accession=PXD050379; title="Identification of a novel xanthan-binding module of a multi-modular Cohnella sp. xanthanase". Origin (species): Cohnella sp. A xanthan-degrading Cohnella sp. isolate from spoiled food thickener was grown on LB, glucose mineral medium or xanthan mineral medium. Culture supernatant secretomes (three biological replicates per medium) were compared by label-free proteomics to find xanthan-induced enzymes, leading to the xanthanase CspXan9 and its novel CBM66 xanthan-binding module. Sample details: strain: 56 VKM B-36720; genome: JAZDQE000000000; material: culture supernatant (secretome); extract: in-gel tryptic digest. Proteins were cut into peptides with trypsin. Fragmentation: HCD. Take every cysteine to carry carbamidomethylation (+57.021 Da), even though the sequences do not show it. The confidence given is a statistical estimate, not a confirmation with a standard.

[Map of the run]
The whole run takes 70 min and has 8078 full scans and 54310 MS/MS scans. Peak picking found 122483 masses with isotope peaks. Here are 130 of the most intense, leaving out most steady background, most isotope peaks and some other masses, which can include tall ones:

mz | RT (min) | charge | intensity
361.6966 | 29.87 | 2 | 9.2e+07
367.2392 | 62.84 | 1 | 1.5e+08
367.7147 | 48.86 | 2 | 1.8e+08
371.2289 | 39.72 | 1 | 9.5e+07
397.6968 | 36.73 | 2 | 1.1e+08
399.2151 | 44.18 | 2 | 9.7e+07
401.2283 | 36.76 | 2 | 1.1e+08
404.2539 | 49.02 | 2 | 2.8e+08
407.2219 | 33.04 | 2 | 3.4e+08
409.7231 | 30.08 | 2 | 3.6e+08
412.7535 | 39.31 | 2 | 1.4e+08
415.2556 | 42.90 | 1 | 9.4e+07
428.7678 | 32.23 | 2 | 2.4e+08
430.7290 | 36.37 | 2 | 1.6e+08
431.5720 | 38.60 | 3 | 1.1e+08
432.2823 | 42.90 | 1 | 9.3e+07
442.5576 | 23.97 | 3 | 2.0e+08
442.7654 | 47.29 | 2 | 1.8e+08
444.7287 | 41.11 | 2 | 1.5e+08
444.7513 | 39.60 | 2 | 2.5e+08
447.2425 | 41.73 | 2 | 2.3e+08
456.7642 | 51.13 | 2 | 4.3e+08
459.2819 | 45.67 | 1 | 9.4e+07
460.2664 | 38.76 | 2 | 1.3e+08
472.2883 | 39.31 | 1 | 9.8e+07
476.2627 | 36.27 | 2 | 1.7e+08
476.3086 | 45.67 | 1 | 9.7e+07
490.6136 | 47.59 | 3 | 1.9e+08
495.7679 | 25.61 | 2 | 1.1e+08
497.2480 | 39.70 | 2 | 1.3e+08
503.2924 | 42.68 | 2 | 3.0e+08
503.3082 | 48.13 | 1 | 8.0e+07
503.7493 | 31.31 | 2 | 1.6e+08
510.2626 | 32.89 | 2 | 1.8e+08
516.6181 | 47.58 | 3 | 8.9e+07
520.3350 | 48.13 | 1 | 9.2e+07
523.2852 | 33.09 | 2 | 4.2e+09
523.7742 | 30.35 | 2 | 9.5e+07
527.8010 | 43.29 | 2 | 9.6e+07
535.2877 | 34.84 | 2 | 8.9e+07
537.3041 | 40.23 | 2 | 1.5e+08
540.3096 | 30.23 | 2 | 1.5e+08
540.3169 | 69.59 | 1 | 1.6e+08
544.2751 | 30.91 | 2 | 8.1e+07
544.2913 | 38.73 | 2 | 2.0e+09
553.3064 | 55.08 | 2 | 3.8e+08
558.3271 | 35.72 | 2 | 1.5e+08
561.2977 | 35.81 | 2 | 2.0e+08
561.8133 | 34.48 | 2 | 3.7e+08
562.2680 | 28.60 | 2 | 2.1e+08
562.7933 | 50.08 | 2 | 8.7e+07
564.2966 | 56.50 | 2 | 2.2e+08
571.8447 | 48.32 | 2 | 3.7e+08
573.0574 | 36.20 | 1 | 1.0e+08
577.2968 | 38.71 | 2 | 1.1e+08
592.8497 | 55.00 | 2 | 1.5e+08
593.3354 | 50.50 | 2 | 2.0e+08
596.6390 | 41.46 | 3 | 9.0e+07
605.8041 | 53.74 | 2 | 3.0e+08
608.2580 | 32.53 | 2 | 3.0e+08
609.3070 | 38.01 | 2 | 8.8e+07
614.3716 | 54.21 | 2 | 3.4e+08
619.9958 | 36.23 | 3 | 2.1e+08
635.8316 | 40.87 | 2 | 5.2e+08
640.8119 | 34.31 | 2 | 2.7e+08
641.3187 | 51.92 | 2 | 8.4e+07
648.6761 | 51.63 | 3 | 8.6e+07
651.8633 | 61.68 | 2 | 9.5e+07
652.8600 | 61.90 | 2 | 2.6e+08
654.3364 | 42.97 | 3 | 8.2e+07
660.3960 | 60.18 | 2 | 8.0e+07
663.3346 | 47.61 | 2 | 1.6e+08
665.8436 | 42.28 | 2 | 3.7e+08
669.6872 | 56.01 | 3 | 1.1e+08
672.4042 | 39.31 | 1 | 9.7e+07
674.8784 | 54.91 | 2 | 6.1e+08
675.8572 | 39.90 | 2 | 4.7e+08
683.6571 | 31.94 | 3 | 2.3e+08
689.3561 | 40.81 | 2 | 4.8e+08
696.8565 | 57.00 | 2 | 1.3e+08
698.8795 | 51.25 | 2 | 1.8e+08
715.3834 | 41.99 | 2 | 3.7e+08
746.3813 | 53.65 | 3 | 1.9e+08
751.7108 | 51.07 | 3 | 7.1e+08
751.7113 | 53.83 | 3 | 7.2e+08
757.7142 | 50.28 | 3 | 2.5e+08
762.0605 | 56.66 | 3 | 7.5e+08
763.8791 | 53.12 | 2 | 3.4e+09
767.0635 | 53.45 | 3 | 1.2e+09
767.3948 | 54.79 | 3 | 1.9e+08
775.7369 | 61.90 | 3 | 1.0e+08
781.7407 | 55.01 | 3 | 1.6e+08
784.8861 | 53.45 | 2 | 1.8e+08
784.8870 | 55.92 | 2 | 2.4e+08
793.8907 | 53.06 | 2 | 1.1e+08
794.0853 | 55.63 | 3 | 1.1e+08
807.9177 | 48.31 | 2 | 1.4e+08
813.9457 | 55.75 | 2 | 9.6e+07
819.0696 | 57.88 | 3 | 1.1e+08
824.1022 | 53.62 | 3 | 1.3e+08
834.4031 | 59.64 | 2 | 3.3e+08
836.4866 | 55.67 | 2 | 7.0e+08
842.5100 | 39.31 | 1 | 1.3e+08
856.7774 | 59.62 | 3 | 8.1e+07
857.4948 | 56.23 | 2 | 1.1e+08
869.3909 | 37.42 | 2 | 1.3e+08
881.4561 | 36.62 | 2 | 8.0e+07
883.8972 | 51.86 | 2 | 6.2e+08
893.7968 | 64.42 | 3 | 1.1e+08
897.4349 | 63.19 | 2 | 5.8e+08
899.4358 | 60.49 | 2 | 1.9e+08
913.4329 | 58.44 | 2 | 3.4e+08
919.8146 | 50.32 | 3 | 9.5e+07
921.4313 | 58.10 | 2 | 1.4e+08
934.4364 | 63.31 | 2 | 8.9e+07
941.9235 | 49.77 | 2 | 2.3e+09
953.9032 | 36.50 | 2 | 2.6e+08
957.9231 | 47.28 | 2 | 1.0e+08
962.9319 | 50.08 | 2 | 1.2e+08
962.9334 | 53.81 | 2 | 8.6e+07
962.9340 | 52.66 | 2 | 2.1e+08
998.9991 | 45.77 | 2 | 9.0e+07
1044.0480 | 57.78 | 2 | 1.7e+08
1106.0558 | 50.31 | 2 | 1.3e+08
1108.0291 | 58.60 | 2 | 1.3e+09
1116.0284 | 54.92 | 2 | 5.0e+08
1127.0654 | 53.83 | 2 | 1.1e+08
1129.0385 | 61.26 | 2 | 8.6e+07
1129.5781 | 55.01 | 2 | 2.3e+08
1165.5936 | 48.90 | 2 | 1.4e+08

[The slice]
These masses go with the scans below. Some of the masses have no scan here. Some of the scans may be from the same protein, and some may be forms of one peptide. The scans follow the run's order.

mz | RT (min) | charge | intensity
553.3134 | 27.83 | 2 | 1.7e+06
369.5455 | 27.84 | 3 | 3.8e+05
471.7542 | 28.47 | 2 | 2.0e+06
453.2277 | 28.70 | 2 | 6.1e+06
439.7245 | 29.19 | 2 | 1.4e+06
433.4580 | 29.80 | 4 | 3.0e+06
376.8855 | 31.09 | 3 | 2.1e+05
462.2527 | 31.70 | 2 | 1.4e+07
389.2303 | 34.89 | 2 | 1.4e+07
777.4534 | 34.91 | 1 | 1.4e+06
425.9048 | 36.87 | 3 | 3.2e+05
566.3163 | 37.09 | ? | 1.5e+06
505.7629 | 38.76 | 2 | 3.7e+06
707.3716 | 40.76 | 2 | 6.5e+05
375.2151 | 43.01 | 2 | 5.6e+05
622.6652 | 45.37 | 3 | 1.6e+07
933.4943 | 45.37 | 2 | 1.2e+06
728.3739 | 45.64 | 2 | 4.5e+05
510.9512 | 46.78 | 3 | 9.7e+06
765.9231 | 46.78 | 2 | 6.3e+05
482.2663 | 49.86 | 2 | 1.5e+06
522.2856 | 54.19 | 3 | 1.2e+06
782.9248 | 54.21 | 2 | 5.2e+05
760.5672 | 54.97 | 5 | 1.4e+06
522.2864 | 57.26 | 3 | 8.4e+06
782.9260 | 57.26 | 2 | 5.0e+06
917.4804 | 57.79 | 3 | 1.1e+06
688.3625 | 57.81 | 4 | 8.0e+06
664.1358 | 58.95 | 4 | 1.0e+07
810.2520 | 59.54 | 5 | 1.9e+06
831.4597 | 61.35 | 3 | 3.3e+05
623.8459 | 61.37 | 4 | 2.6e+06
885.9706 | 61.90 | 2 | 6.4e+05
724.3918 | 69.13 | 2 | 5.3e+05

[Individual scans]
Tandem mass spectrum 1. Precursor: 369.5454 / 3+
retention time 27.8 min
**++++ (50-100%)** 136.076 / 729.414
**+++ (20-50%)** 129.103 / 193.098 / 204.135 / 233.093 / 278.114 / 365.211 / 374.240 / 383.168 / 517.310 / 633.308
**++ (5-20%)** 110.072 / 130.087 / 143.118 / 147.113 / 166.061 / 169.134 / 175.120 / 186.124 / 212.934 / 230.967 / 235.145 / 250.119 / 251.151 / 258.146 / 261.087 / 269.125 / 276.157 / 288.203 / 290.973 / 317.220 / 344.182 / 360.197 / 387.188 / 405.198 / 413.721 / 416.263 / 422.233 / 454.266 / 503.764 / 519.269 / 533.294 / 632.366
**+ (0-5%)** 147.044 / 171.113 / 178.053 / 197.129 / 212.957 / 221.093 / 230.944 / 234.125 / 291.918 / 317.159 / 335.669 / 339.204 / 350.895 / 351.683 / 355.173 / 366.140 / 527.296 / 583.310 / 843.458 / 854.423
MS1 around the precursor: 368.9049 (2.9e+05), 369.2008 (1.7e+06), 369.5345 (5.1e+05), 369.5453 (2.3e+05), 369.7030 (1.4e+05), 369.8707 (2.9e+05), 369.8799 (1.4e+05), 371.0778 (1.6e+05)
Peak identities: 110.072 -> imm(H) | 129.103 -> y1-H2O | 130.087 -> y1-NH3 | 147.113 -> y1 | 186.124 -> y2-H2O | 204.135 -> y2 | 251.151 -> b2 | 269.125 -> internal PGN | 317.159 -> b6++ | 317.220 -> y3 | 374.240 -> y4 | 383.168 -> internal PGNN | 519.269 -> b5 | 633.308 -> b6
First choice: IHPGNNVGIGK isolated at M+1 99%

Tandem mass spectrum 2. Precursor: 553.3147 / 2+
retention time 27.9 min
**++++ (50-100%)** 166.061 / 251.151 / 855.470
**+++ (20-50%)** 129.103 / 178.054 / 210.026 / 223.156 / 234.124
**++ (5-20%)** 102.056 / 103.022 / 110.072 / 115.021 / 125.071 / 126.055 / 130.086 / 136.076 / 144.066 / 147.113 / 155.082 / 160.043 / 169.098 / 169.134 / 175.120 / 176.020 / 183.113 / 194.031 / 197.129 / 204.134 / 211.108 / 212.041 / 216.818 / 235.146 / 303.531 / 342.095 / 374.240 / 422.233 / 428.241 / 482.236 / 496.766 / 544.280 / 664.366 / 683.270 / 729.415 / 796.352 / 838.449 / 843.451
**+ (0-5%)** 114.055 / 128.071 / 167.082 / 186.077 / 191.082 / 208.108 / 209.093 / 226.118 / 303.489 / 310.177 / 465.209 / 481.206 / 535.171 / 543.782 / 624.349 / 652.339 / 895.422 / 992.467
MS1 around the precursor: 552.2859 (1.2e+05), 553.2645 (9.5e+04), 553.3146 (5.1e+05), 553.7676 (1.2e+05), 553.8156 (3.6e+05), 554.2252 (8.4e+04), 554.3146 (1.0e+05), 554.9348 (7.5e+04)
Peak identities: 110.072 -> imm(H) | 129.103 -> y1-H2O | 130.086 -> y1-NH3 | 147.113 -> y1 | 204.134 -> y2 | 223.156 -> a2 | 251.151 -> b2 | 374.240 -> y4 | 428.241 -> y9++ | 482.236 -> internal PGNNV | 496.766 -> y10++ | 838.449 -> y9-NH3 | 855.470 -> y9
First choice: IHPGNNVGIGK 75%

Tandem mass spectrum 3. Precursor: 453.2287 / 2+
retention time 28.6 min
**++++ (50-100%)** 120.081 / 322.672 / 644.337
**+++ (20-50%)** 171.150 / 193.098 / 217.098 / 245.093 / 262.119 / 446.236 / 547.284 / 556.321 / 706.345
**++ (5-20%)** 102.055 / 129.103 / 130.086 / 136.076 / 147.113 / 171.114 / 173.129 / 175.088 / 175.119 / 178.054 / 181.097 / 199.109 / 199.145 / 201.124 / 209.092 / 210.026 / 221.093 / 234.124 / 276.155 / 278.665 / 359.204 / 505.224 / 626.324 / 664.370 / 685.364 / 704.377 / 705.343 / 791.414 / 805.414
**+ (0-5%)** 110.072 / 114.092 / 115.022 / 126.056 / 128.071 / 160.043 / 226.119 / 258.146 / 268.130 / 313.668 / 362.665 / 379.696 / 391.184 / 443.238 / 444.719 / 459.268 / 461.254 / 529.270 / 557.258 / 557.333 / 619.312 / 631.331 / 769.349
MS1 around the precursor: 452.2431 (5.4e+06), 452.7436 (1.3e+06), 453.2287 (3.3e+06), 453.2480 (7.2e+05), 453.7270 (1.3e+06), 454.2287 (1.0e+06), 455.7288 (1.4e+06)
Peak identities: 120.081 -> imm(F) | 171.114 -> internal PT-CO | 175.119 -> y1 | 181.097 -> internal PT-H2O | 199.109 -> internal PT | 234.124 -> a2 | 245.093 -> b2-NH3 | 262.119 -> b2 | 313.668 -> y6-H2O++ | 322.672 -> y6++ | 359.204 -> y3 | 379.696 -> y7++ | 444.719 -> prec-NH3++ | 446.236 -> y4 | 529.270 -> y5-H2O | 547.284 -> y5 | 626.324 -> y6-H2O | 644.337 -> y6
First choice: FNPTSPSR 99%

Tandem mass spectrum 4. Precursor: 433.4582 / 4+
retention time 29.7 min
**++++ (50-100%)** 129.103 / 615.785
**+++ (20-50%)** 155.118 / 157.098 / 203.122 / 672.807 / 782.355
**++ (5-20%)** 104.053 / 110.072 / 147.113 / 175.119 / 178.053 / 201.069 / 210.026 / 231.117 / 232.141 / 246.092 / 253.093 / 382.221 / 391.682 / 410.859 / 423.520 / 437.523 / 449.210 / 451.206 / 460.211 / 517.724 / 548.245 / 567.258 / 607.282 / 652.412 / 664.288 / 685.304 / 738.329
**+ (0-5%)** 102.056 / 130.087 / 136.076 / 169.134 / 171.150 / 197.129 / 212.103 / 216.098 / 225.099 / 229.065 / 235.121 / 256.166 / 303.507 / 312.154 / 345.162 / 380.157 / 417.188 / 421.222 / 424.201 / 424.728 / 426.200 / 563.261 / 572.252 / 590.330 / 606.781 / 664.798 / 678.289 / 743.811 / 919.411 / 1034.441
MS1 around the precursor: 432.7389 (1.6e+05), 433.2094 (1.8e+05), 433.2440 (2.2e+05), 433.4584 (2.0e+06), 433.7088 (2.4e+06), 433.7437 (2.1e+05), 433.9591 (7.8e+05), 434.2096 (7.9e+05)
Peak identities: none
First choice: no reliable match

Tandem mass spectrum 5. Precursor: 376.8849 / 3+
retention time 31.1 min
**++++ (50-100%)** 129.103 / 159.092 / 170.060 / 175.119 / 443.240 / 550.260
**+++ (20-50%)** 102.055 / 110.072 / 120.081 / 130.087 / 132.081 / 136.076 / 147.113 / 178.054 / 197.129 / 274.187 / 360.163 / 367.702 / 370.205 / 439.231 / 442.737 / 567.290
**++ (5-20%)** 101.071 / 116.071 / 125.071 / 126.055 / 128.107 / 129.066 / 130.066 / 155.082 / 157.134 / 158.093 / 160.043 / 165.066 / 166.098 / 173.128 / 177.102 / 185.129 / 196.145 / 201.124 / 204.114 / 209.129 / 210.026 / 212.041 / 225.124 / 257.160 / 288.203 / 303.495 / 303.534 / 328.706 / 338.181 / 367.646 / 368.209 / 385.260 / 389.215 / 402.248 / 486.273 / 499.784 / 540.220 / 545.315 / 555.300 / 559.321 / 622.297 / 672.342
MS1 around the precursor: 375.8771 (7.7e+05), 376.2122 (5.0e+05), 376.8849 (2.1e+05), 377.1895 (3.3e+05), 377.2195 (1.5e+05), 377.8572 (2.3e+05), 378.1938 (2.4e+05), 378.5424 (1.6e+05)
Peak identities: none
First choice: unidentified

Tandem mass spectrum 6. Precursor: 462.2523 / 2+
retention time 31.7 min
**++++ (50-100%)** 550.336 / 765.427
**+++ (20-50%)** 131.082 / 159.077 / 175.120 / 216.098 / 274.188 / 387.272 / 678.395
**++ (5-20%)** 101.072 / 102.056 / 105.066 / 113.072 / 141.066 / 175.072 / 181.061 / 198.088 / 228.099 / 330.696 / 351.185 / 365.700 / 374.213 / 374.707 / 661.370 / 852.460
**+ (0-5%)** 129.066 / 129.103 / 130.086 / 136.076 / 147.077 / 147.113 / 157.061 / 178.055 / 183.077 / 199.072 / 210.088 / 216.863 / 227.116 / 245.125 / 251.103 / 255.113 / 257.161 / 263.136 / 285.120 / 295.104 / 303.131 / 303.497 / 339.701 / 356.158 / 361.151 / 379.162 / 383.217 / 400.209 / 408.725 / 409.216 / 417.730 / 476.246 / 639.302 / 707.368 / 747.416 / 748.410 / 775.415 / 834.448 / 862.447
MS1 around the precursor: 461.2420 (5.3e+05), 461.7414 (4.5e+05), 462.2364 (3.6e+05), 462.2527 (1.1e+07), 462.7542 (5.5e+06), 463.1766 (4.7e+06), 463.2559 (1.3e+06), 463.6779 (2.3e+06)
Peak identities: 101.072 -> imm(Q) | 131.082 -> a2 | 136.076 -> imm(Y) | 141.066 -> b2-H2O | 147.077 -> internal SS-CO | 157.061 -> internal SS-H2O | 159.077 -> b2 | 175.072 -> internal SS | 175.120 -> y1 | 198.088 -> internal SQ-H2O | 216.098 -> internal SQ | 228.099 -> b3-H2O | 257.161 -> y2-NH3 | 274.188 -> y2 | 285.120 -> internal SSQ-H2O | 303.131 -> internal SSQ | 339.701 -> y5++ | 356.158 -> b4-H2O | 361.151 -> internal SQY-H2O | 374.213 -> y6-H2O++ | 374.707 -> y6-NH3++ | 379.162 -> internal SQY | 383.217 -> y6++ | 387.272 -> y3 | 417.730 -> y7-H2O++ | 550.336 -> y4 | 661.370 -> y5-NH3 | 678.395 -> y5 | 747.416 -> y6-H2O | 765.427 -> y6 | 834.448 -> y7-H2O | 852.460 -> y7
First choice: ASSQYIVR 99%

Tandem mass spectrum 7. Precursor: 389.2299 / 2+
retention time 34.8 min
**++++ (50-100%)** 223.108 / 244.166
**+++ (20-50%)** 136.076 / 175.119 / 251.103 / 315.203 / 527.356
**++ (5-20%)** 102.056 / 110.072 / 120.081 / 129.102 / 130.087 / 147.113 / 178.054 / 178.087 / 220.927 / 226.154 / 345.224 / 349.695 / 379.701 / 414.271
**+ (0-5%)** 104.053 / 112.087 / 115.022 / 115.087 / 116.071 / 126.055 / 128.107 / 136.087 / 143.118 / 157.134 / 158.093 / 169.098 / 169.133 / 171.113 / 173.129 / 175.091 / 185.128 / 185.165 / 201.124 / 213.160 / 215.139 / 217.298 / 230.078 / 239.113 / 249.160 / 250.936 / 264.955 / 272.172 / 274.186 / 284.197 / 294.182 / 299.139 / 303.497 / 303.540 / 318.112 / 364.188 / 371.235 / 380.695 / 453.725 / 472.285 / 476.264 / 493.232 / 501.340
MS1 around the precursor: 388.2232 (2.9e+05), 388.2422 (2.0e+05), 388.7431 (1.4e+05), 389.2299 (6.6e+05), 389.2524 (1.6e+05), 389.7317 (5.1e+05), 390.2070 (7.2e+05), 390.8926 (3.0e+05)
Peak identities: 129.102 -> y1-H2O | 130.087 -> y1-NH3 | 136.076 -> imm(Y) | 143.118 -> internal VA-CO | 147.113 -> y1 | 169.098 -> internal AP | 171.113 -> internal VA | 185.165 -> internal IV-CO | 213.160 -> internal IV | 223.108 -> a2 | 226.154 -> y2-H2O | 244.166 -> y2 | 251.103 -> b2 | 284.197 -> internal IVA | 315.203 -> y3 | 364.188 -> b3 | 414.271 -> y4 | 527.356 -> y5
First choice: SYIVAPK 95%

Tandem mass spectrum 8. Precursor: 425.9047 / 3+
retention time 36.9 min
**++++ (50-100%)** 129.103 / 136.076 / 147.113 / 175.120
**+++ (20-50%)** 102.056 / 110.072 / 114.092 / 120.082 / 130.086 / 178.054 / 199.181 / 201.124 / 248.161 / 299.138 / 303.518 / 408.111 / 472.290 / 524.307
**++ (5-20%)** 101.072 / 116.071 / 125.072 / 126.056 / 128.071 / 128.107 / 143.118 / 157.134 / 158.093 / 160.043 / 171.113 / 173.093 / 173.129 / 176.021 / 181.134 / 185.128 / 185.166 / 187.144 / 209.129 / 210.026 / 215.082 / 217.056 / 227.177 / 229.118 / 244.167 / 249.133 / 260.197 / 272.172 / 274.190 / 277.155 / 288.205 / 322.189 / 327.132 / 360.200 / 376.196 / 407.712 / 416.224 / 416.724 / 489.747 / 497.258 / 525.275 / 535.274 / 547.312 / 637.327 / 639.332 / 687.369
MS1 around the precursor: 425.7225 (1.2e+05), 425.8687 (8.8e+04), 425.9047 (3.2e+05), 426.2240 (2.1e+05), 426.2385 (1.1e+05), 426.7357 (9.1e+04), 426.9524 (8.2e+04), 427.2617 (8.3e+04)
Peak identities: 102.056 -> imm(E) | 110.072 -> imm(H) | 129.103 -> y1-H2O | 130.086 -> y1-NH3 | 136.076 -> imm(Y) | 147.113 -> y1 | 199.181 -> a2 | 227.177 -> b2 | 260.197 -> y2 | 489.747 -> y8++ | 525.275 -> y9++ | 639.332 -> y5
First choice: LLATTHYSELK 90% or LIATTHYSELK 5%

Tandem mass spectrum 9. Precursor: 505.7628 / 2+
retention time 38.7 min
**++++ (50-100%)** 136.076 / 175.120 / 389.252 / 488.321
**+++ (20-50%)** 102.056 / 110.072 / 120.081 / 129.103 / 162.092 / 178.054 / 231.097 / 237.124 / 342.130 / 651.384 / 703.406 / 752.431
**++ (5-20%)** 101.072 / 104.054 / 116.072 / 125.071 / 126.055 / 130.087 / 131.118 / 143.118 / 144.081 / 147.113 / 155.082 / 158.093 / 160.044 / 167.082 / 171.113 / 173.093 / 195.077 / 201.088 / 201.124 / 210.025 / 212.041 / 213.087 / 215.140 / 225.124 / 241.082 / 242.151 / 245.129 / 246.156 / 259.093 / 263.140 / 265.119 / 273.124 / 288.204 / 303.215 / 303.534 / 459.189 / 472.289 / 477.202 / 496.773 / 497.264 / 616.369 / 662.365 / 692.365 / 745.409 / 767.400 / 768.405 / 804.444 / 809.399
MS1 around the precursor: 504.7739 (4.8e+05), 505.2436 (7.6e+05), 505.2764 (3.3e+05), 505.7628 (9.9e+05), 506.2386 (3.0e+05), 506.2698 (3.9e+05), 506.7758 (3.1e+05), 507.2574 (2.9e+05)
Peak identities: 102.056 -> a1 | 136.076 -> imm(Y) | 158.093 -> y1-NH3 | 175.120 -> y1 | 201.124 -> internal VT | 215.140 -> internal TI | 231.097 -> a2 | 237.124 -> internal TY-CO | 241.082 -> b2-H2O | 259.093 -> b2 | 263.140 -> internal YV | 265.119 -> internal TY | 288.204 -> y2 | 342.130 -> b3-H2O | 389.252 -> y3 | 488.321 -> y4 | 651.384 -> y5 | 752.431 -> y6
First choice: EETYVTIR 99%

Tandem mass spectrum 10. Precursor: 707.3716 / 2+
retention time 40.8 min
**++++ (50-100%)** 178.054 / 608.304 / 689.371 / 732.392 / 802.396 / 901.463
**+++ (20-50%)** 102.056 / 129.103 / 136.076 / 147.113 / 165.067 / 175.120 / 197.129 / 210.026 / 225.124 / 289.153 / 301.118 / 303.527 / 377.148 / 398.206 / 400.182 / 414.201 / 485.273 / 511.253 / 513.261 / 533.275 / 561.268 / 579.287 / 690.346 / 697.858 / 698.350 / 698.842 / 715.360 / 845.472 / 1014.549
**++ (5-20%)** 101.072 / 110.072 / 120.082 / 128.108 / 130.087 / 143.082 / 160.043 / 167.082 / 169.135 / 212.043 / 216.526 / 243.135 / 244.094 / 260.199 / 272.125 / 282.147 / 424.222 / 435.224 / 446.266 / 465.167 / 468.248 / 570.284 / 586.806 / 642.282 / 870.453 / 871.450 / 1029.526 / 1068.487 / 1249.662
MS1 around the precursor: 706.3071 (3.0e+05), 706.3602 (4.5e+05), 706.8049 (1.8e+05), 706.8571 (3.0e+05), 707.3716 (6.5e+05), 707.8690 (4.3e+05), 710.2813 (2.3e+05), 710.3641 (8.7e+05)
Peak identities: 101.072 -> imm(Q) | 129.103 -> a2 | 130.087 -> y1-NH3 | 147.113 -> y1 | 260.199 -> y2 | 272.125 -> b3 | 400.182 -> b4 | 414.201 -> internal GDQI | 446.266 -> y4 | 485.273 -> a5 | 513.261 -> b5 | 698.350 -> prec-H2O++ | 698.842 -> prec-NH3++ | 715.360 -> y7 | 802.396 -> y8 | 901.463 -> y9 | 1014.549 -> y10
First choice: VGDQIVSGPDADIK 99%

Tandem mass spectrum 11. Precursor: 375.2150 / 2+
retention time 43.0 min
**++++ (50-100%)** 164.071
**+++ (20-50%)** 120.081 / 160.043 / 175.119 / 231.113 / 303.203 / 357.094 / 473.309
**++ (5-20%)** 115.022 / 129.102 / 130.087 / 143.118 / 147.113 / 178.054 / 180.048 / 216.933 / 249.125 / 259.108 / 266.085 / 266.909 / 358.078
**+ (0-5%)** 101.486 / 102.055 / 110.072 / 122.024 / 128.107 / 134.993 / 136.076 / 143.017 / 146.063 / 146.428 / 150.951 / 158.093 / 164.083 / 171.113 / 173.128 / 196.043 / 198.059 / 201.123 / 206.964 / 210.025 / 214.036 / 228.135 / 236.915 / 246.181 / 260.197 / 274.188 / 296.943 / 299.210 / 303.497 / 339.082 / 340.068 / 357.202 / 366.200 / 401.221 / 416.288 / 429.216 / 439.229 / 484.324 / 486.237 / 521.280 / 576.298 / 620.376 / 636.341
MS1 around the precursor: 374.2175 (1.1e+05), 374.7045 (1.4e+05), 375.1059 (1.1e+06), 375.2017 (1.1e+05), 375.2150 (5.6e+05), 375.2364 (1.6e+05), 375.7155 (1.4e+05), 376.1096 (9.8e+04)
Peak identities: 102.055 -> a1 | 120.081 -> imm(F) | 129.102 -> y1-H2O | 130.087 -> y1-NH3 | 147.113 -> y1 | 228.135 -> internal GLG | 246.181 -> y2 | 249.125 -> a2 | 259.108 -> b2-H2O | 303.203 -> y3 | 416.288 -> y4 | 429.216 -> b4-H2O | 473.309 -> y5 | 486.237 -> b5-H2O | 620.376 -> y6
First choice: EFGLGVK 95%

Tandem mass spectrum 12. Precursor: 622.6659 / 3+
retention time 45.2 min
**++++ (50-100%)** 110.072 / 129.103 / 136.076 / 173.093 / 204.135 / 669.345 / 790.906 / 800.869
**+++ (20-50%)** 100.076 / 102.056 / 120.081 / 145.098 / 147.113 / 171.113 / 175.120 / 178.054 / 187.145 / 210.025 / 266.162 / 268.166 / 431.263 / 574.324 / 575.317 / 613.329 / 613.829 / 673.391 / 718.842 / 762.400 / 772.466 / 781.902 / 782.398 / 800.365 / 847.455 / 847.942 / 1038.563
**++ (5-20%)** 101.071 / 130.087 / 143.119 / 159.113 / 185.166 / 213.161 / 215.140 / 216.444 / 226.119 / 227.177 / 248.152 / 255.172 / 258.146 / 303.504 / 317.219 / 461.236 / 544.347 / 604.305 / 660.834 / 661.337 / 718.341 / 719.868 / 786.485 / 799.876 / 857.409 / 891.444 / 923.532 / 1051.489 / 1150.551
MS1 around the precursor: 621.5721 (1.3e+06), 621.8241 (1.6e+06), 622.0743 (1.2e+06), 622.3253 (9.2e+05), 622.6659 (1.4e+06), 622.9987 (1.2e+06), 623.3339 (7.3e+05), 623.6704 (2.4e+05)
Peak identities: 101.071 -> imm(Q) | 102.056 -> imm(E) | 110.072 -> imm(H) | 129.103 -> y1-H2O | 130.087 -> y1-NH3 | 143.119 -> internal IG-CO | 145.098 -> a2 | 147.113 -> y1 | 159.113 -> y3++ | 171.113 -> internal IG | 173.093 -> b2 | 187.145 -> internal TI-CO | 204.135 -> y2 | 215.140 -> internal TI | 227.177 -> internal LI | 258.146 -> internal IGS | 268.166 -> b3-H2O | 317.219 -> y3 | 431.263 -> y4 | 544.347 -> y5 | 660.834 -> y12-NH3++ | 661.337 -> y12-NH3++ M+1 | 669.345 -> y12++ | 762.400 -> y14++ | 781.902 -> y15-H2O++ | 782.398 -> y15-NH3++ | 786.485 -> y7 | 790.906 -> y15++ | 847.455 -> y16++ | 923.532 -> y8 | 1038.563 -> y9
First choice: ATIGSVGNQDHELINIGK 99%

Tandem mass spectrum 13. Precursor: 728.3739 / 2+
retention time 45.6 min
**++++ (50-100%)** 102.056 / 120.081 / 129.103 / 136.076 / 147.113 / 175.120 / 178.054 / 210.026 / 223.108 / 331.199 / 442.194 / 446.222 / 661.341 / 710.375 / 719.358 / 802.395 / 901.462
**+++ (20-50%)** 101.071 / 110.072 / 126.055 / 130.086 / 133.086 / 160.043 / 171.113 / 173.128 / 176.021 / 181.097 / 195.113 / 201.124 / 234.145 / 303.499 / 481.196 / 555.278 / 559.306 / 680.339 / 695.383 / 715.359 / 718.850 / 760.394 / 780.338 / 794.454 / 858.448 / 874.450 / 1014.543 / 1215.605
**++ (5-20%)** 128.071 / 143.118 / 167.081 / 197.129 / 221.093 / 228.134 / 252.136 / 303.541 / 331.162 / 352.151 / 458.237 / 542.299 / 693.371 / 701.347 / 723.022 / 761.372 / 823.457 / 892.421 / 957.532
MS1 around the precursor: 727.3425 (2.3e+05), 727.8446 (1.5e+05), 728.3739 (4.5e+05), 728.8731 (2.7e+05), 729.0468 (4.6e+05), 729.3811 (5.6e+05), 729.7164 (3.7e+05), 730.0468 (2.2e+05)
Peak identities: 101.071 -> imm(Q) | 129.103 -> y1-H2O | 130.086 -> y1-NH3 | 147.113 -> y1 | 171.113 -> a2 | 181.097 -> b2-H2O | 442.194 -> b4 | 555.278 -> b5 | 715.359 -> y7 | 719.358 -> prec-H2O++ | 802.395 -> y8 | 901.462 -> y9 | 1014.543 -> y10
First choice: [Acetyl]-VGDQIVSGPDADIK 35%

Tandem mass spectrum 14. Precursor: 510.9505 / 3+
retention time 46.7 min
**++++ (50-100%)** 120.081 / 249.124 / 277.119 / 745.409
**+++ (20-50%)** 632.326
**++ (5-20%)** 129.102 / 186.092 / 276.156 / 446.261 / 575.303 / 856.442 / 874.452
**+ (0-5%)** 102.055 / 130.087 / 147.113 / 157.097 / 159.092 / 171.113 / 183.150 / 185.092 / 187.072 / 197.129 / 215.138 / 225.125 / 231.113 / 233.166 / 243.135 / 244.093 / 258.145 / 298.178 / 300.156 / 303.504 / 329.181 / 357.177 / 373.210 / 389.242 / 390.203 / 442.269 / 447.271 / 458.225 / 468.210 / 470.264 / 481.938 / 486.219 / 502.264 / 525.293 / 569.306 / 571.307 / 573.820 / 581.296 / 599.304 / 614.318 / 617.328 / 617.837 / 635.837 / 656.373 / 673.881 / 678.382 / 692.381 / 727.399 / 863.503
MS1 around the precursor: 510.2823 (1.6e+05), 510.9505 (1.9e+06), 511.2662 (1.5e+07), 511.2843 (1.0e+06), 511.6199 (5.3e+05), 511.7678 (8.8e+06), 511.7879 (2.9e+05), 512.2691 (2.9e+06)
Peak identities: 129.102 -> y1-H2O | 130.087 -> y1-NH3 | 147.113 -> y1 | 157.097 -> a2 | 159.092 -> imm(W) | 185.092 -> b2 | 298.178 -> b3 | 481.938 -> y13+++ | 525.293 -> y9++ | 573.820 -> y10++ | 673.881 -> y12++ | 678.382 -> y6 | 863.503 -> y8
First choice: SPLSPWGKPTLGYK 90%

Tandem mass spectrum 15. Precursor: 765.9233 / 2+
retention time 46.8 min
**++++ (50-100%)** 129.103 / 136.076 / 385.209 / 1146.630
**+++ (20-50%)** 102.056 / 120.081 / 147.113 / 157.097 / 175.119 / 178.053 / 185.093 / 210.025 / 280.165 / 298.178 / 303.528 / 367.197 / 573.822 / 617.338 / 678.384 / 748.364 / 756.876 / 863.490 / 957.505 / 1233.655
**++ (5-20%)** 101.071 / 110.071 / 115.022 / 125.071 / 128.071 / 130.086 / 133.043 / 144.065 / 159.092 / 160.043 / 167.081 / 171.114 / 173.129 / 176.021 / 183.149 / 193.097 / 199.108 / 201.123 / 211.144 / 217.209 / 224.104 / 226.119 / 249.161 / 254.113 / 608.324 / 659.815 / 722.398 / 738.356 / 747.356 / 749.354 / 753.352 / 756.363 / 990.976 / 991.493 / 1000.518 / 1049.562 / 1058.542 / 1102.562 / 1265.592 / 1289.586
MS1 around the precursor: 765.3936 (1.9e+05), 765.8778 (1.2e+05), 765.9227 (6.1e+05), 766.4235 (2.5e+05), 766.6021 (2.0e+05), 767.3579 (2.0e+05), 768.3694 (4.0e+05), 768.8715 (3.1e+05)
Same neutral mass as scan 14, in a different charge state and at about the same time. Shared peaks include scan 14's b2, b3, y1, y6, y8 and y10++.
Peak identities: 129.103 -> y1-H2O | 130.086 -> y1-NH3 | 136.076 -> imm(Y) | 147.113 -> y1 | 157.097 -> a2 | 159.092 -> imm(W) | 167.081 -> b2-H2O | 171.114 -> internal LG | 173.129 -> internal LS-CO | 183.149 -> internal PL-CO | 185.093 -> b2 | 199.108 -> internal PT | 201.123 -> internal LS | 211.144 -> internal PL | 280.165 -> b3-H2O | 298.178 -> b3 | 367.197 -> y3 | 385.209 -> b4 | 573.822 -> y10++ | 608.324 -> y11-H2O++ | 617.338 -> y11++ | 678.384 -> y6 | 722.398 -> y13++ | 863.490 -> y8 | 1049.562 -> y9 | 1146.630 -> y10 | 1233.655 -> y11
First choice: SPLSPWGKPTLGYK 99%

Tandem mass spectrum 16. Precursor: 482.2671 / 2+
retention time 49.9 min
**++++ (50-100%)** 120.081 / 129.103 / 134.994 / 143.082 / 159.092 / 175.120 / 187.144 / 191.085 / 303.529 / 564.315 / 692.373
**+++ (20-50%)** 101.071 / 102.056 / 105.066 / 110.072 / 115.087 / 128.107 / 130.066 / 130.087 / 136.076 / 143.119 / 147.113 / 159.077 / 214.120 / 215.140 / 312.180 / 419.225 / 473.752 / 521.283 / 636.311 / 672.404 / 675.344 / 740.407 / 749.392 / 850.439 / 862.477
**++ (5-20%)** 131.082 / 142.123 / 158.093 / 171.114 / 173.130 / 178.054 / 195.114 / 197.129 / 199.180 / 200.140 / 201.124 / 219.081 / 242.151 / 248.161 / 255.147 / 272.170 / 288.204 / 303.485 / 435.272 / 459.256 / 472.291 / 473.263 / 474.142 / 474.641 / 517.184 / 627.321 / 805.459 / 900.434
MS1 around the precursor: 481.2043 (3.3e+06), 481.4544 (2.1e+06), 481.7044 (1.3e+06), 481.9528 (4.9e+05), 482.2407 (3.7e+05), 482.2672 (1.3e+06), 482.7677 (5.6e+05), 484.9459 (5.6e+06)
Peak identities: 101.071 -> imm(Q) | 102.056 -> imm(E) | 120.081 -> imm(F) | 131.082 -> a2 | 158.093 -> y1-NH3 | 159.077 -> b2 | 175.120 -> y1 | 288.204 -> y2 | 435.272 -> y3 | 473.263 -> prec-H2O++ | 473.752 -> prec-NH3++ | 564.315 -> y4 | 675.344 -> y5-NH3 | 692.373 -> y5 | 805.459 -> y6 | 862.477 -> y7
First choice: TGIQEFLR 99%

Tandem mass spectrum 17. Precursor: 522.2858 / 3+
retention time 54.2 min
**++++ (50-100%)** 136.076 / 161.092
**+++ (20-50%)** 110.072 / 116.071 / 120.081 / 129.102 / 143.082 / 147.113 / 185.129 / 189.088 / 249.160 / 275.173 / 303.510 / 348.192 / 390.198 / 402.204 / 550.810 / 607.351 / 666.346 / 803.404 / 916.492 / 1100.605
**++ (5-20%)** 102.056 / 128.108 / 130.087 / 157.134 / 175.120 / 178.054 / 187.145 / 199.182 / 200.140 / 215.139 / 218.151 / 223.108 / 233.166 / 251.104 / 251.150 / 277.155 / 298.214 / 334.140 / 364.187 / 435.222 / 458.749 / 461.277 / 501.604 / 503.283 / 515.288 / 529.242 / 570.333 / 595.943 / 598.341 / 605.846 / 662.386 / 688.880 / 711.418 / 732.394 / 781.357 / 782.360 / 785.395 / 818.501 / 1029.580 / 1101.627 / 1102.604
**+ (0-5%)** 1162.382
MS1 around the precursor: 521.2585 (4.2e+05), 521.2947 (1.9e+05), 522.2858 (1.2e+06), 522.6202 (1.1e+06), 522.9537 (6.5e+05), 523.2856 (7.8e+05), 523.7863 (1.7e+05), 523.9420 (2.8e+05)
Peak identities: 110.072 -> imm(H) | 129.102 -> y1-H2O | 130.087 -> y1-NH3 | 136.076 -> imm(Y) | 147.113 -> y1 | 157.134 -> internal IA-CO | 161.092 -> a2 | 185.129 -> internal IA | 189.088 -> b2 | 200.140 -> y2-H2O | 218.151 -> y2 | 223.108 -> internal SY-CO | 249.160 -> internal YI-CO | 251.104 -> internal SY | 251.150 -> internal IH | 275.173 -> y3 | 277.155 -> internal YI | 298.214 -> internal IAL | 334.140 -> b3-H2O | 348.192 -> internal YIA | 364.187 -> internal SYI | 390.198 -> y4 | 402.204 -> y7++ | 435.222 -> internal SYIA | 458.749 -> y8++ | 461.277 -> internal YIAL | 503.283 -> y5 | 515.288 -> y9++ | 529.242 -> internal HYLD | 550.810 -> y10++ | 598.341 -> y11-H2O++ | 607.351 -> y11++ | 666.346 -> y6 | 688.880 -> y12++ | 732.394 -> y13++ | 785.395 -> y7-H2O | 803.404 -> y7 | 916.492 -> y8 | 1029.580 -> y9 | 1100.605 -> y10
First choice: TSYIALIHYLDGAK 99%

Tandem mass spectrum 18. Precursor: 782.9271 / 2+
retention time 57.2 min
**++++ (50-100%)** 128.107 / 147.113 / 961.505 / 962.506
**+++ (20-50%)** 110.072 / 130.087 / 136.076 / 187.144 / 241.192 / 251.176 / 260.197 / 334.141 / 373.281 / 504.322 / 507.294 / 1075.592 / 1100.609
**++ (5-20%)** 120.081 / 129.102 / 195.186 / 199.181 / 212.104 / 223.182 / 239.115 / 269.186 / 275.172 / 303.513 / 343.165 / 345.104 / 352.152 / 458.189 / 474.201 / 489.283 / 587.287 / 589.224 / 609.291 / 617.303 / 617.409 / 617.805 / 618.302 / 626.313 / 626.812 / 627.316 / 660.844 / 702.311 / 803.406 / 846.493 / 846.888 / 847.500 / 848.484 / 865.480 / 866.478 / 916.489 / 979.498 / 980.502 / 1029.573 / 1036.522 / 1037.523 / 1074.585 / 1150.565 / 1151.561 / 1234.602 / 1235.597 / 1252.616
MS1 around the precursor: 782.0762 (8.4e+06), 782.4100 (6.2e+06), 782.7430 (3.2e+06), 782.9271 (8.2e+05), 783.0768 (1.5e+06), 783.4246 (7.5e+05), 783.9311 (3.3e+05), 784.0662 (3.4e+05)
Same neutral mass as scan 17, at another charge, but 3 min later. Recurring here: scan 17's y1, y3, y7, y8, y9 and y10.
Peak identities: 110.072 -> imm(H) | 129.102 -> y1-H2O | 130.087 -> y1-NH3 | 136.076 -> imm(Y) | 147.113 -> y1 | 275.172 -> y3 | 334.141 -> b3-H2O | 352.152 -> b3 | 803.406 -> y7 | 916.489 -> y8 | 1029.573 -> y9 | 1100.609 -> y10
First choice: TSYIALIHYLDGAK 99%

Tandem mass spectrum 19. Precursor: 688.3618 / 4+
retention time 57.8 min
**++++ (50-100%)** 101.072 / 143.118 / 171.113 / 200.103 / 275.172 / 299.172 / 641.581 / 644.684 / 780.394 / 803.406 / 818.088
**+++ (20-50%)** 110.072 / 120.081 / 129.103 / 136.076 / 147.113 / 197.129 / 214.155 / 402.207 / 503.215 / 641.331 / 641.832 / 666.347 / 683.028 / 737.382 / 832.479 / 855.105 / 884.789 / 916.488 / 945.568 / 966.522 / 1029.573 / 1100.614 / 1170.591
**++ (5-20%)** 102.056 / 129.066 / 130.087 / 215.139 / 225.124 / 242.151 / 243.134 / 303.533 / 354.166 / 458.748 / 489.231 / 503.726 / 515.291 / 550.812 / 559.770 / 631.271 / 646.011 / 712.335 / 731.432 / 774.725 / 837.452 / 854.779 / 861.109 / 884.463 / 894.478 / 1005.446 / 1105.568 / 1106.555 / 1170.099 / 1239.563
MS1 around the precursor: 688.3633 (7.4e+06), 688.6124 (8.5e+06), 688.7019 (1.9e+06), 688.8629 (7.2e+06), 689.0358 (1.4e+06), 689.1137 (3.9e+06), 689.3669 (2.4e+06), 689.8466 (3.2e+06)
Relative to scan 18, this peptide measures about 1185.58 Da heavier. Recurring here: that scan's y1, y3, y7, y8, y9 and y10.
Peak identities: 101.072 -> imm(Q) | 102.056 -> imm(E) | 110.072 -> imm(H) | 129.066 -> internal GA | 129.103 -> y1-H2O | 130.087 -> y1-NH3 | 136.076 -> imm(Y) | 143.118 -> a2 | 147.113 -> y1 | 171.113 -> b2 | 200.103 -> internal AQ | 214.155 -> internal QI-CO | 215.139 -> internal IE-CO | 225.124 -> internal IE-H2O | 242.151 -> internal QI | 243.134 -> internal IE | 275.172 -> y3 | 299.172 -> b3 | 402.207 -> y7++ | 458.748 -> y8++ | 515.291 -> y9++ | 550.812 -> y10++ | 644.684 -> y17+++ | 666.347 -> y6 | 683.028 -> y18+++ | 737.382 -> y19+++ | 780.394 -> y20+++ | 803.406 -> y7 | 818.088 -> y21+++ | 884.463 -> y23+++ | 916.488 -> y8 | 966.522 -> y17++ | 1029.573 -> y9 | 1100.614 -> y10 | 1105.568 -> y19++ | 1170.099 -> y20++ | 1170.591 -> y20++ M+1
First choice: VAQIEYDPNRTSYIALIHYLDGAK 99%

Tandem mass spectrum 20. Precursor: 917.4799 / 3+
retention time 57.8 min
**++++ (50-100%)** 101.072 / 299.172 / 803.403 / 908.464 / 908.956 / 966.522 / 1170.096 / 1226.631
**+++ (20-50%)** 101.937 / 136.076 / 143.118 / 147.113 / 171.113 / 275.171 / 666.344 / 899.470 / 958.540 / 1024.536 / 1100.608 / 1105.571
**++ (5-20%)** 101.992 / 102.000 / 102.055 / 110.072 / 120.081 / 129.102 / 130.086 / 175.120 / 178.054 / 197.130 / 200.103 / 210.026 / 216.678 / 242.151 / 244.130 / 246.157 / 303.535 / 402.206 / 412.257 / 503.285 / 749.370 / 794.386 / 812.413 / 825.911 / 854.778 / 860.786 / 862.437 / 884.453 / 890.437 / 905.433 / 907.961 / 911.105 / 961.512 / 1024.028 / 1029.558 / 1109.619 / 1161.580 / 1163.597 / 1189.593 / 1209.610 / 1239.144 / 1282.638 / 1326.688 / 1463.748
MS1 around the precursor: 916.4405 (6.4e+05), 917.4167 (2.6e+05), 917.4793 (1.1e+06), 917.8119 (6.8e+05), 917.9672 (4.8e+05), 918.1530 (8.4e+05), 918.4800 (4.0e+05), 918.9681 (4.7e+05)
Same neutral mass as scan 19, at another charge and at about the same time. Shared peaks include that scan's y7, y7++, y9, y10, y17++, y19++, y20++ and y23+++.
Peak identities: 101.072 -> imm(Q) | 102.055 -> imm(E) | 110.072 -> imm(H) | 129.102 -> y1-H2O | 130.086 -> y1-NH3 | 136.076 -> imm(Y) | 143.118 -> a2 | 147.113 -> y1 | 171.113 -> b2 | 200.103 -> internal AQ | 242.151 -> internal QI | 275.171 -> y3 | 299.172 -> b3 | 402.206 -> y7++ | 412.257 -> b4 | 503.285 -> y5 | 666.344 -> y6 | 803.403 -> y7 | 825.911 -> b14++ | 884.453 -> y23+++ | 899.470 -> y8-NH3 | 908.956 -> b16-H2O++ | 966.522 -> y17++ | 1024.028 -> y18++ | 1024.536 -> y18++ M+1 | 1029.558 -> y9 | 1100.608 -> y10 | 1105.571 -> y19++ | 1161.580 -> y20-NH3++ | 1170.096 -> y20++ | 1226.631 -> y21++
First choice: VAQIEYDPNRTSYIALIHYLDGAK 99%

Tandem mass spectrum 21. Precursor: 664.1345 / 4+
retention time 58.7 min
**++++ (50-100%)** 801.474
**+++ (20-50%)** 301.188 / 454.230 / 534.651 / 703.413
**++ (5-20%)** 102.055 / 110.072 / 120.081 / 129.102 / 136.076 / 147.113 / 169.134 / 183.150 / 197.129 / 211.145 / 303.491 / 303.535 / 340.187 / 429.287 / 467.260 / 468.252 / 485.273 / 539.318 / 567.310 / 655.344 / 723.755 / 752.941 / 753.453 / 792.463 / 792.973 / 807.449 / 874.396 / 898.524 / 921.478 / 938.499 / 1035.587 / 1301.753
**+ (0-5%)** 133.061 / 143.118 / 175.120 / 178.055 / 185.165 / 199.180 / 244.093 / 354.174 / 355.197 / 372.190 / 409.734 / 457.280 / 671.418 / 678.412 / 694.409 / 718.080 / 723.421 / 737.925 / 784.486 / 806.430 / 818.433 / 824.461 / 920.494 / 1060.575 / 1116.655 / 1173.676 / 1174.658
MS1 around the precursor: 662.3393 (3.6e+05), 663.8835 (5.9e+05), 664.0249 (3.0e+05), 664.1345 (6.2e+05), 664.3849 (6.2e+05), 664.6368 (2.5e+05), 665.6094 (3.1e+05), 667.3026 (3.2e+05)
Peak identities: 102.055 -> imm(E) | 110.072 -> imm(H) | 129.102 -> a2 | 147.113 -> y1 | 169.134 -> internal PV-CO | 183.150 -> internal LP-CO | 197.129 -> internal PV | 211.145 -> internal LP | 244.093 -> internal EN | 301.188 -> y3 | 340.187 -> internal PLE | 354.174 -> b4-H2O | 355.197 -> internal PVGT | 372.190 -> b4 | 429.287 -> y4 | 454.230 -> internal PLEN | 457.280 -> a5 | 467.260 -> b5-H2O | 468.252 -> b5-NH3 | 485.273 -> b5 | 534.651 -> y15+++ | 671.418 -> y6 | 694.409 -> y13-H2O++ | 703.413 -> y13++ | 723.421 -> y20+++ | 723.755 -> y20+++ M+1 | 752.941 -> y14++ | 784.486 -> y7 | 792.463 -> y15-H2O++ | 792.973 -> y15-NH3++ | 801.474 -> y15++ | 806.430 -> b8-H2O | 824.461 -> b8 | 898.524 -> y8 | 920.494 -> b9-H2O | 921.478 -> b9-NH3 | 938.499 -> b9 | 1035.587 -> y9
First choice: VGNTLPLENIPVGTVIHNIELKPGK isolated at M+1 98%

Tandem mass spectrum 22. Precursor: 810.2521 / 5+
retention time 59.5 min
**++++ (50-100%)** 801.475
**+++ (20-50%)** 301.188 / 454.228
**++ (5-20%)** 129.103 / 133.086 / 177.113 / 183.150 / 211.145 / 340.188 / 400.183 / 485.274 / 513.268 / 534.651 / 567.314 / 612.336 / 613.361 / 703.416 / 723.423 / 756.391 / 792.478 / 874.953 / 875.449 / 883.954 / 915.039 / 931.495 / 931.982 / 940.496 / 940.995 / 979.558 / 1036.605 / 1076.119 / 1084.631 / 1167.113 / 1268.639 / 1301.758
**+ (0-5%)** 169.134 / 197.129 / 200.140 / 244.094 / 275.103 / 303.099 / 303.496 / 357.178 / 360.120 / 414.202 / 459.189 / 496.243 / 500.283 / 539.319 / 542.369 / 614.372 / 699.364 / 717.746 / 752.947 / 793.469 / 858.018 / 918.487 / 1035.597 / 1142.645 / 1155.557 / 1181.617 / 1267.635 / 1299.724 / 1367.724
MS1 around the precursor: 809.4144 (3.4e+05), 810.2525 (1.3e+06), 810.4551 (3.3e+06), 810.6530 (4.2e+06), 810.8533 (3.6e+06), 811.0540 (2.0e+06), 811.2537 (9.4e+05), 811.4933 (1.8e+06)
Peak identities: 129.103 -> a2 | 169.134 -> internal PV-CO | 183.150 -> internal LP-CO | 197.129 -> internal PV | 211.145 -> internal LP | 244.094 -> internal DQ | 301.188 -> y3 | 340.188 -> internal PLE | 357.178 -> internal DQI | 400.183 -> b4 | 414.202 -> internal GDQI | 454.228 -> internal PLEN | 485.274 -> a5 | 496.243 -> b5-NH3 | 513.268 -> b5 | 534.651 -> y15+++ | 542.369 -> y5 | 567.314 -> internal PLENI | 612.336 -> b6 | 699.364 -> b7 | 703.416 -> y13++ | 723.423 -> y20+++ | 752.947 -> y14++ | 756.391 -> b8 | 792.478 -> y15-H2O++ | 801.475 -> y15++ | 858.018 -> y16++ | 874.953 -> b18-H2O++ | 875.449 -> b18-NH3++ | 883.954 -> b18++ | 915.039 -> y17++ | 931.495 -> b19-H2O++ | 931.982 -> b19-NH3++ | 940.496 -> b19++ | 940.995 -> b19++ M+1 | 979.558 -> y18++ | 1035.597 -> y9 | 1036.605 -> y9 M+1 | 1076.119 -> y20-NH3++ | 1084.631 -> y20++ | 1167.113 -> b23++ | 1267.635 -> b13 | 1268.639 -> b13 M+1
First choice: VGDQIVSGPDADIKVGNTLPLENIPVGTVIHNIELKPGK 90%

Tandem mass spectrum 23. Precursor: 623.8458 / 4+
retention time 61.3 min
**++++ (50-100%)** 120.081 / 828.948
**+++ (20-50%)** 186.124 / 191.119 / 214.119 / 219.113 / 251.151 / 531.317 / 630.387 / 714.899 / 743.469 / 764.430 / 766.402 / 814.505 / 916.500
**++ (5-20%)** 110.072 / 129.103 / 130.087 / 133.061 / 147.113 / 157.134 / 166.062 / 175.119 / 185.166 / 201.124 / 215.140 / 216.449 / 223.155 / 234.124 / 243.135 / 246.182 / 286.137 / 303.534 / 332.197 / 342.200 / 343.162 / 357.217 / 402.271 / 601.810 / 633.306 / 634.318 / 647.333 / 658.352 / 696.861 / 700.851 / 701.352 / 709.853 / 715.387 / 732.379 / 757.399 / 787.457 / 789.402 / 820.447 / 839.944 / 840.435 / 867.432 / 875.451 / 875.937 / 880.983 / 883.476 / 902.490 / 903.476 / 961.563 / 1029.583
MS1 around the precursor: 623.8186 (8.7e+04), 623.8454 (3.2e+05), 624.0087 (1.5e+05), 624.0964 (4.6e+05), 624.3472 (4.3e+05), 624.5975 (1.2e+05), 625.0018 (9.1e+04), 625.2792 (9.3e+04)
Peak identities: 110.072 -> imm(H) | 120.081 -> imm(F) | 129.103 -> y1-H2O | 130.087 -> y1-NH3 | 147.113 -> y1 | 186.124 -> internal GK | 191.119 -> internal FA-CO | 214.119 -> internal NV | 215.140 -> internal TL | 219.113 -> internal FA | 223.155 -> a2 | 246.182 -> y2 | 251.151 -> b2 | 332.197 -> internal LFA | 402.271 -> y4 | 531.317 -> y5 | 601.810 -> b12++ | 630.387 -> y6 | 633.306 -> b6 | 700.851 -> b14-H2O++ | 701.352 -> b14-NH3++ | 709.853 -> b14++ | 732.379 -> b7 | 743.469 -> y7 | 757.399 -> b15-H2O++ | 766.402 -> b15++ | 789.402 -> b8 | 814.505 -> y8 | 839.944 -> b16++ | 875.451 -> b17++ | 880.983 -> y17++ | 902.490 -> b9 | 961.563 -> y9
First choice: IHPGNNVGIGKDDTLFALVEGVVK 99%

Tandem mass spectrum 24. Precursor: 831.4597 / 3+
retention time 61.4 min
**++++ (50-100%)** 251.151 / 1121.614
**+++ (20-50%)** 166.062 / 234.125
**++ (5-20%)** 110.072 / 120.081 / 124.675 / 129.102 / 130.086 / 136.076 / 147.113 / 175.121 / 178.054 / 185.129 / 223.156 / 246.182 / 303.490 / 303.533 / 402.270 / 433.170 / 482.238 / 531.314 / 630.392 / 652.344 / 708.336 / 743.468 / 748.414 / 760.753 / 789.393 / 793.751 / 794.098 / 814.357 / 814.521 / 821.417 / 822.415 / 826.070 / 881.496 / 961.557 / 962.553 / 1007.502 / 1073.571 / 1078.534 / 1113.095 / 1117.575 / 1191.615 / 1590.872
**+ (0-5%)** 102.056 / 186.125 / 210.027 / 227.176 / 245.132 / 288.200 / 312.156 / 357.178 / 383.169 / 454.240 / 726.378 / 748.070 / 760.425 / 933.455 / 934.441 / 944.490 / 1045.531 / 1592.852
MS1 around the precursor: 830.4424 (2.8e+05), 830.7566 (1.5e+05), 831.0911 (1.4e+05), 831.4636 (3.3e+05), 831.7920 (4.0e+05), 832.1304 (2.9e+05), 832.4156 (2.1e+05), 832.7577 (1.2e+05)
The same neutral mass as scan 23, in a different charge state and at about the same time. Recurring here: that scan's b8, y1, y2, y4, y5, y6, y7 and y9.
Peak identities: 102.056 -> imm(E) | 110.072 -> imm(H) | 120.081 -> imm(F) | 129.102 -> y1-H2O | 130.086 -> y1-NH3 | 147.113 -> y1 | 185.129 -> internal AL | 186.125 -> internal GK | 223.156 -> a2 | 246.182 -> y2 | 251.151 -> b2 | 383.169 -> internal PGNN | 402.270 -> y4 | 482.238 -> internal PGNNV | 531.314 -> y5 | 630.392 -> y6 | 743.468 -> y7 | 748.070 -> y22+++ | 789.393 -> b8 | 961.557 -> y9 | 962.553 -> y9 M+1 | 1113.095 -> y22-NH3++ | 1121.614 -> y22++ | 1590.872 -> y15
First choice: IHPGNNVGIGKDDTLFALVEGVVK 90%

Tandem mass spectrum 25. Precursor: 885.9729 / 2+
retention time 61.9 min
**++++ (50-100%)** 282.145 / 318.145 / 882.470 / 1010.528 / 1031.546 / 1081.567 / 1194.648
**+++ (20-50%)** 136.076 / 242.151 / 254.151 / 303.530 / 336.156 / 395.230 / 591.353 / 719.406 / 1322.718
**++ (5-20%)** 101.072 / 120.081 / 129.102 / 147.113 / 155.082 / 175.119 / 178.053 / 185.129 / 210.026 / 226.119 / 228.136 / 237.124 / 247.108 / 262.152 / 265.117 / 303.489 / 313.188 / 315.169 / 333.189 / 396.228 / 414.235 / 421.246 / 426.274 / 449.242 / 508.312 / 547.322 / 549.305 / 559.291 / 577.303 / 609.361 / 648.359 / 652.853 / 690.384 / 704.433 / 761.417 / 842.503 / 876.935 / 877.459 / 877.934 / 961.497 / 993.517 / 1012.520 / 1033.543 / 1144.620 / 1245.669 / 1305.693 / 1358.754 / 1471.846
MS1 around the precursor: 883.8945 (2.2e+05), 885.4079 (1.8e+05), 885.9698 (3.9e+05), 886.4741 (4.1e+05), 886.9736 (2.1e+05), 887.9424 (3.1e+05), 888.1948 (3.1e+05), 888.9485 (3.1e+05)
Peak identities: 101.072 -> imm(Q) | 136.076 -> imm(Y) | 175.119 -> y1 | 185.129 -> internal AL | 237.124 -> a2 | 242.151 -> internal LQ | 247.108 -> b2-H2O | 262.152 -> y2 | 265.117 -> b2 | 313.188 -> internal ALQ | 318.145 -> b3-H2O | 333.189 -> y3 | 336.156 -> b3 | 414.235 -> internal TALQ | 421.246 -> a4 | 426.274 -> internal ALQL | 449.242 -> b4 | 547.322 -> y5 | 549.305 -> a5 | 559.291 -> b5-H2O | 577.303 -> b5 | 652.853 -> y12-H2O++ | 690.384 -> b6 | 719.406 -> y7 | 761.417 -> b7 | 877.459 -> prec-NH3++ | 882.470 -> y8 | 1010.528 -> y9 | 1081.567 -> y10 | 1194.648 -> y11 | 1305.693 -> y12-NH3 | 1322.718 -> y12
First choice: YTALQLAQYATTLASR 99%

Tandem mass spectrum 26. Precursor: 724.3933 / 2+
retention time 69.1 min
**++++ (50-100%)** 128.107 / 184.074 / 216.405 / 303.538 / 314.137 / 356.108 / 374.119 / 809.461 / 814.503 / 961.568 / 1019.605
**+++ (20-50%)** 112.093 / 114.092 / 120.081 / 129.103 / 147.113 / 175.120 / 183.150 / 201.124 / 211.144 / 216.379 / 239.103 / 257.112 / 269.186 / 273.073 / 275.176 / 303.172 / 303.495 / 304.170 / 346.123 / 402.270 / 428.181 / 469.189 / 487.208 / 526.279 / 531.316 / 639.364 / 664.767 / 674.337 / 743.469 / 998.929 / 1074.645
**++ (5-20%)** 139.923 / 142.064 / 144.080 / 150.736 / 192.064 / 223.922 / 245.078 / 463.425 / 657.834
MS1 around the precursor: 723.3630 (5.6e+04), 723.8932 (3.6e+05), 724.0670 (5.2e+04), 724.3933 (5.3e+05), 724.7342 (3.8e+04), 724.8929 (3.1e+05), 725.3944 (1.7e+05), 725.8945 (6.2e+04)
Relative to scan 23, the neutral mass is about 1044.58 Da lighter. The peaks in common include that scan's y1, y4, y5, y7, y8 and y9.
Peak identities: 120.081 -> imm(F) | 129.103 -> y1-H2O | 147.113 -> y1 | 245.078 -> a2 | 273.073 -> b2 | 346.123 -> a3 | 356.108 -> b3-H2O | 374.119 -> b3 | 402.270 -> y4 | 469.189 -> b4-H2O | 487.208 -> b4 | 531.316 -> y5 | 743.469 -> y7 | 814.503 -> y8 | 961.568 -> y9 | 1074.645 -> y10
First choice: [Acetyl]-DDTLFALVEGVVK 80%

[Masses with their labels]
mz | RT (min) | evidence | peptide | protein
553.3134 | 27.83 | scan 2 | IHPGNNVGIGK (uncertain) | rpmA, if the peptide is right
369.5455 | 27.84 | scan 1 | IHPGNNVGIGK isolated at M+1 | rpmA
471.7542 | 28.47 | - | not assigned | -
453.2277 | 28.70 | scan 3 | FNPTSPSR | rplB
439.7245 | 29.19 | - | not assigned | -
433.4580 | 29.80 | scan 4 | not assigned | -
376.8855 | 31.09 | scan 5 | not assigned | -
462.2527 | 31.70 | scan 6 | ASSQYIVR | rplB
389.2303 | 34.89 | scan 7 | SYIVAPK | rplB
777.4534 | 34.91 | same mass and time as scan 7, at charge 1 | SYIVAPK | rplB
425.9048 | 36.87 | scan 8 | LLATTHYSELK | mutS2
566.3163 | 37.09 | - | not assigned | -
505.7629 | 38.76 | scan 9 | EETYVTIR | rplB
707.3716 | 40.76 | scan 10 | VGDQIVSGPDADIK | rplB
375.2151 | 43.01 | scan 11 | EFGLGVK | Penicillin-binding transpeptidase domain-containing protein (A0ABT6TBN7)
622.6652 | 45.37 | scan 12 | ATIGSVGNQDHELINIGK | rplB
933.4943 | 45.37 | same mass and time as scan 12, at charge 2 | ATIGSVGNQDHELINIGK | rplB
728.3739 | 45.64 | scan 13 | [Acetyl]-VGDQIVSGPDADIK (only a guess) | rplB, if the peptide is right
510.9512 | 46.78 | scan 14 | SPLSPWGKPTLGYK | rplB
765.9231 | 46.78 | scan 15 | SPLSPWGKPTLGYK | rplB
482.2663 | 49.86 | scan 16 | TGIQEFLR | a variant or close relative of mutS2
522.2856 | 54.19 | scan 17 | TSYIALIHYLDGAK | rplB
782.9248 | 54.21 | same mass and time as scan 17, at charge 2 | TSYIALIHYLDGAK | rplB
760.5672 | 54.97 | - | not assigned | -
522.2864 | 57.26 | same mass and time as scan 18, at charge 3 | TSYIALIHYLDGAK | rplB
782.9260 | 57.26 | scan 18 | TSYIALIHYLDGAK | rplB
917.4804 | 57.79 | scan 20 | VAQIEYDPNRTSYIALIHYLDGAK | rplB
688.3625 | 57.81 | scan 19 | VAQIEYDPNRTSYIALIHYLDGAK | rplB
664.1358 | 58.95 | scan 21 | VGNTLPLENIPVGTVIHNIELKPGK isolated at M+1 | rplB
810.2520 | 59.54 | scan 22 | VGDQIVSGPDADIKVGNTLPLENIPVGTVIHNIELKPGK | rplB
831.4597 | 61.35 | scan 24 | IHPGNNVGIGKDDTLFALVEGVVK | rpmA
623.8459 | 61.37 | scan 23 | IHPGNNVGIGKDDTLFALVEGVVK | rpmA
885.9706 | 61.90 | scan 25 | YTALQLAQYATTLASR | Penicillin-binding transpeptidase domain-containing protein (A0ABT6TBN7)
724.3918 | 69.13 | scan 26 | [Acetyl]-DDTLFALVEGVVK (uncertain) | rpmA, if the peptide is right

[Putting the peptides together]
- Scans 1, 23 and 24: 2 peptides of Large ribosomal subunit protein bL27 (rpmA, A0ABT6TE52, Cohnella hashimotonis). These scans cover residues 53-76 of its 102 residues. Scans 2 and 26 may belong here too.
- Scans 3, 6, 7, 9, 10, 12, 14, 15, 17, 18, 19, 20, 21 and 22: 11 peptides of Large ribosomal subunit protein uL2 (rplB, A0ABT6T984, Cohnella hashimotonis). These scans cover residues 6-13, 78-108, 112-150, 168-175, 190-207, 245-258 and 265-272 of its 275 residues. Scan 13 may belong here too.
- Scans 8 and 16: 2 peptides of Endonuclease MutS2 (mutS2, A0A3D9IXL3, Cohnella phaseoli) or of its close relatives.
- Scans 11 and 25: 2 peptides of Penicillin-binding transpeptidase domain-containing protein (KB449_04710, A0ABT6TBN7, Cohnella hashimotonis). These scans cover residues 473-479 and 518-533 of its 674 residues.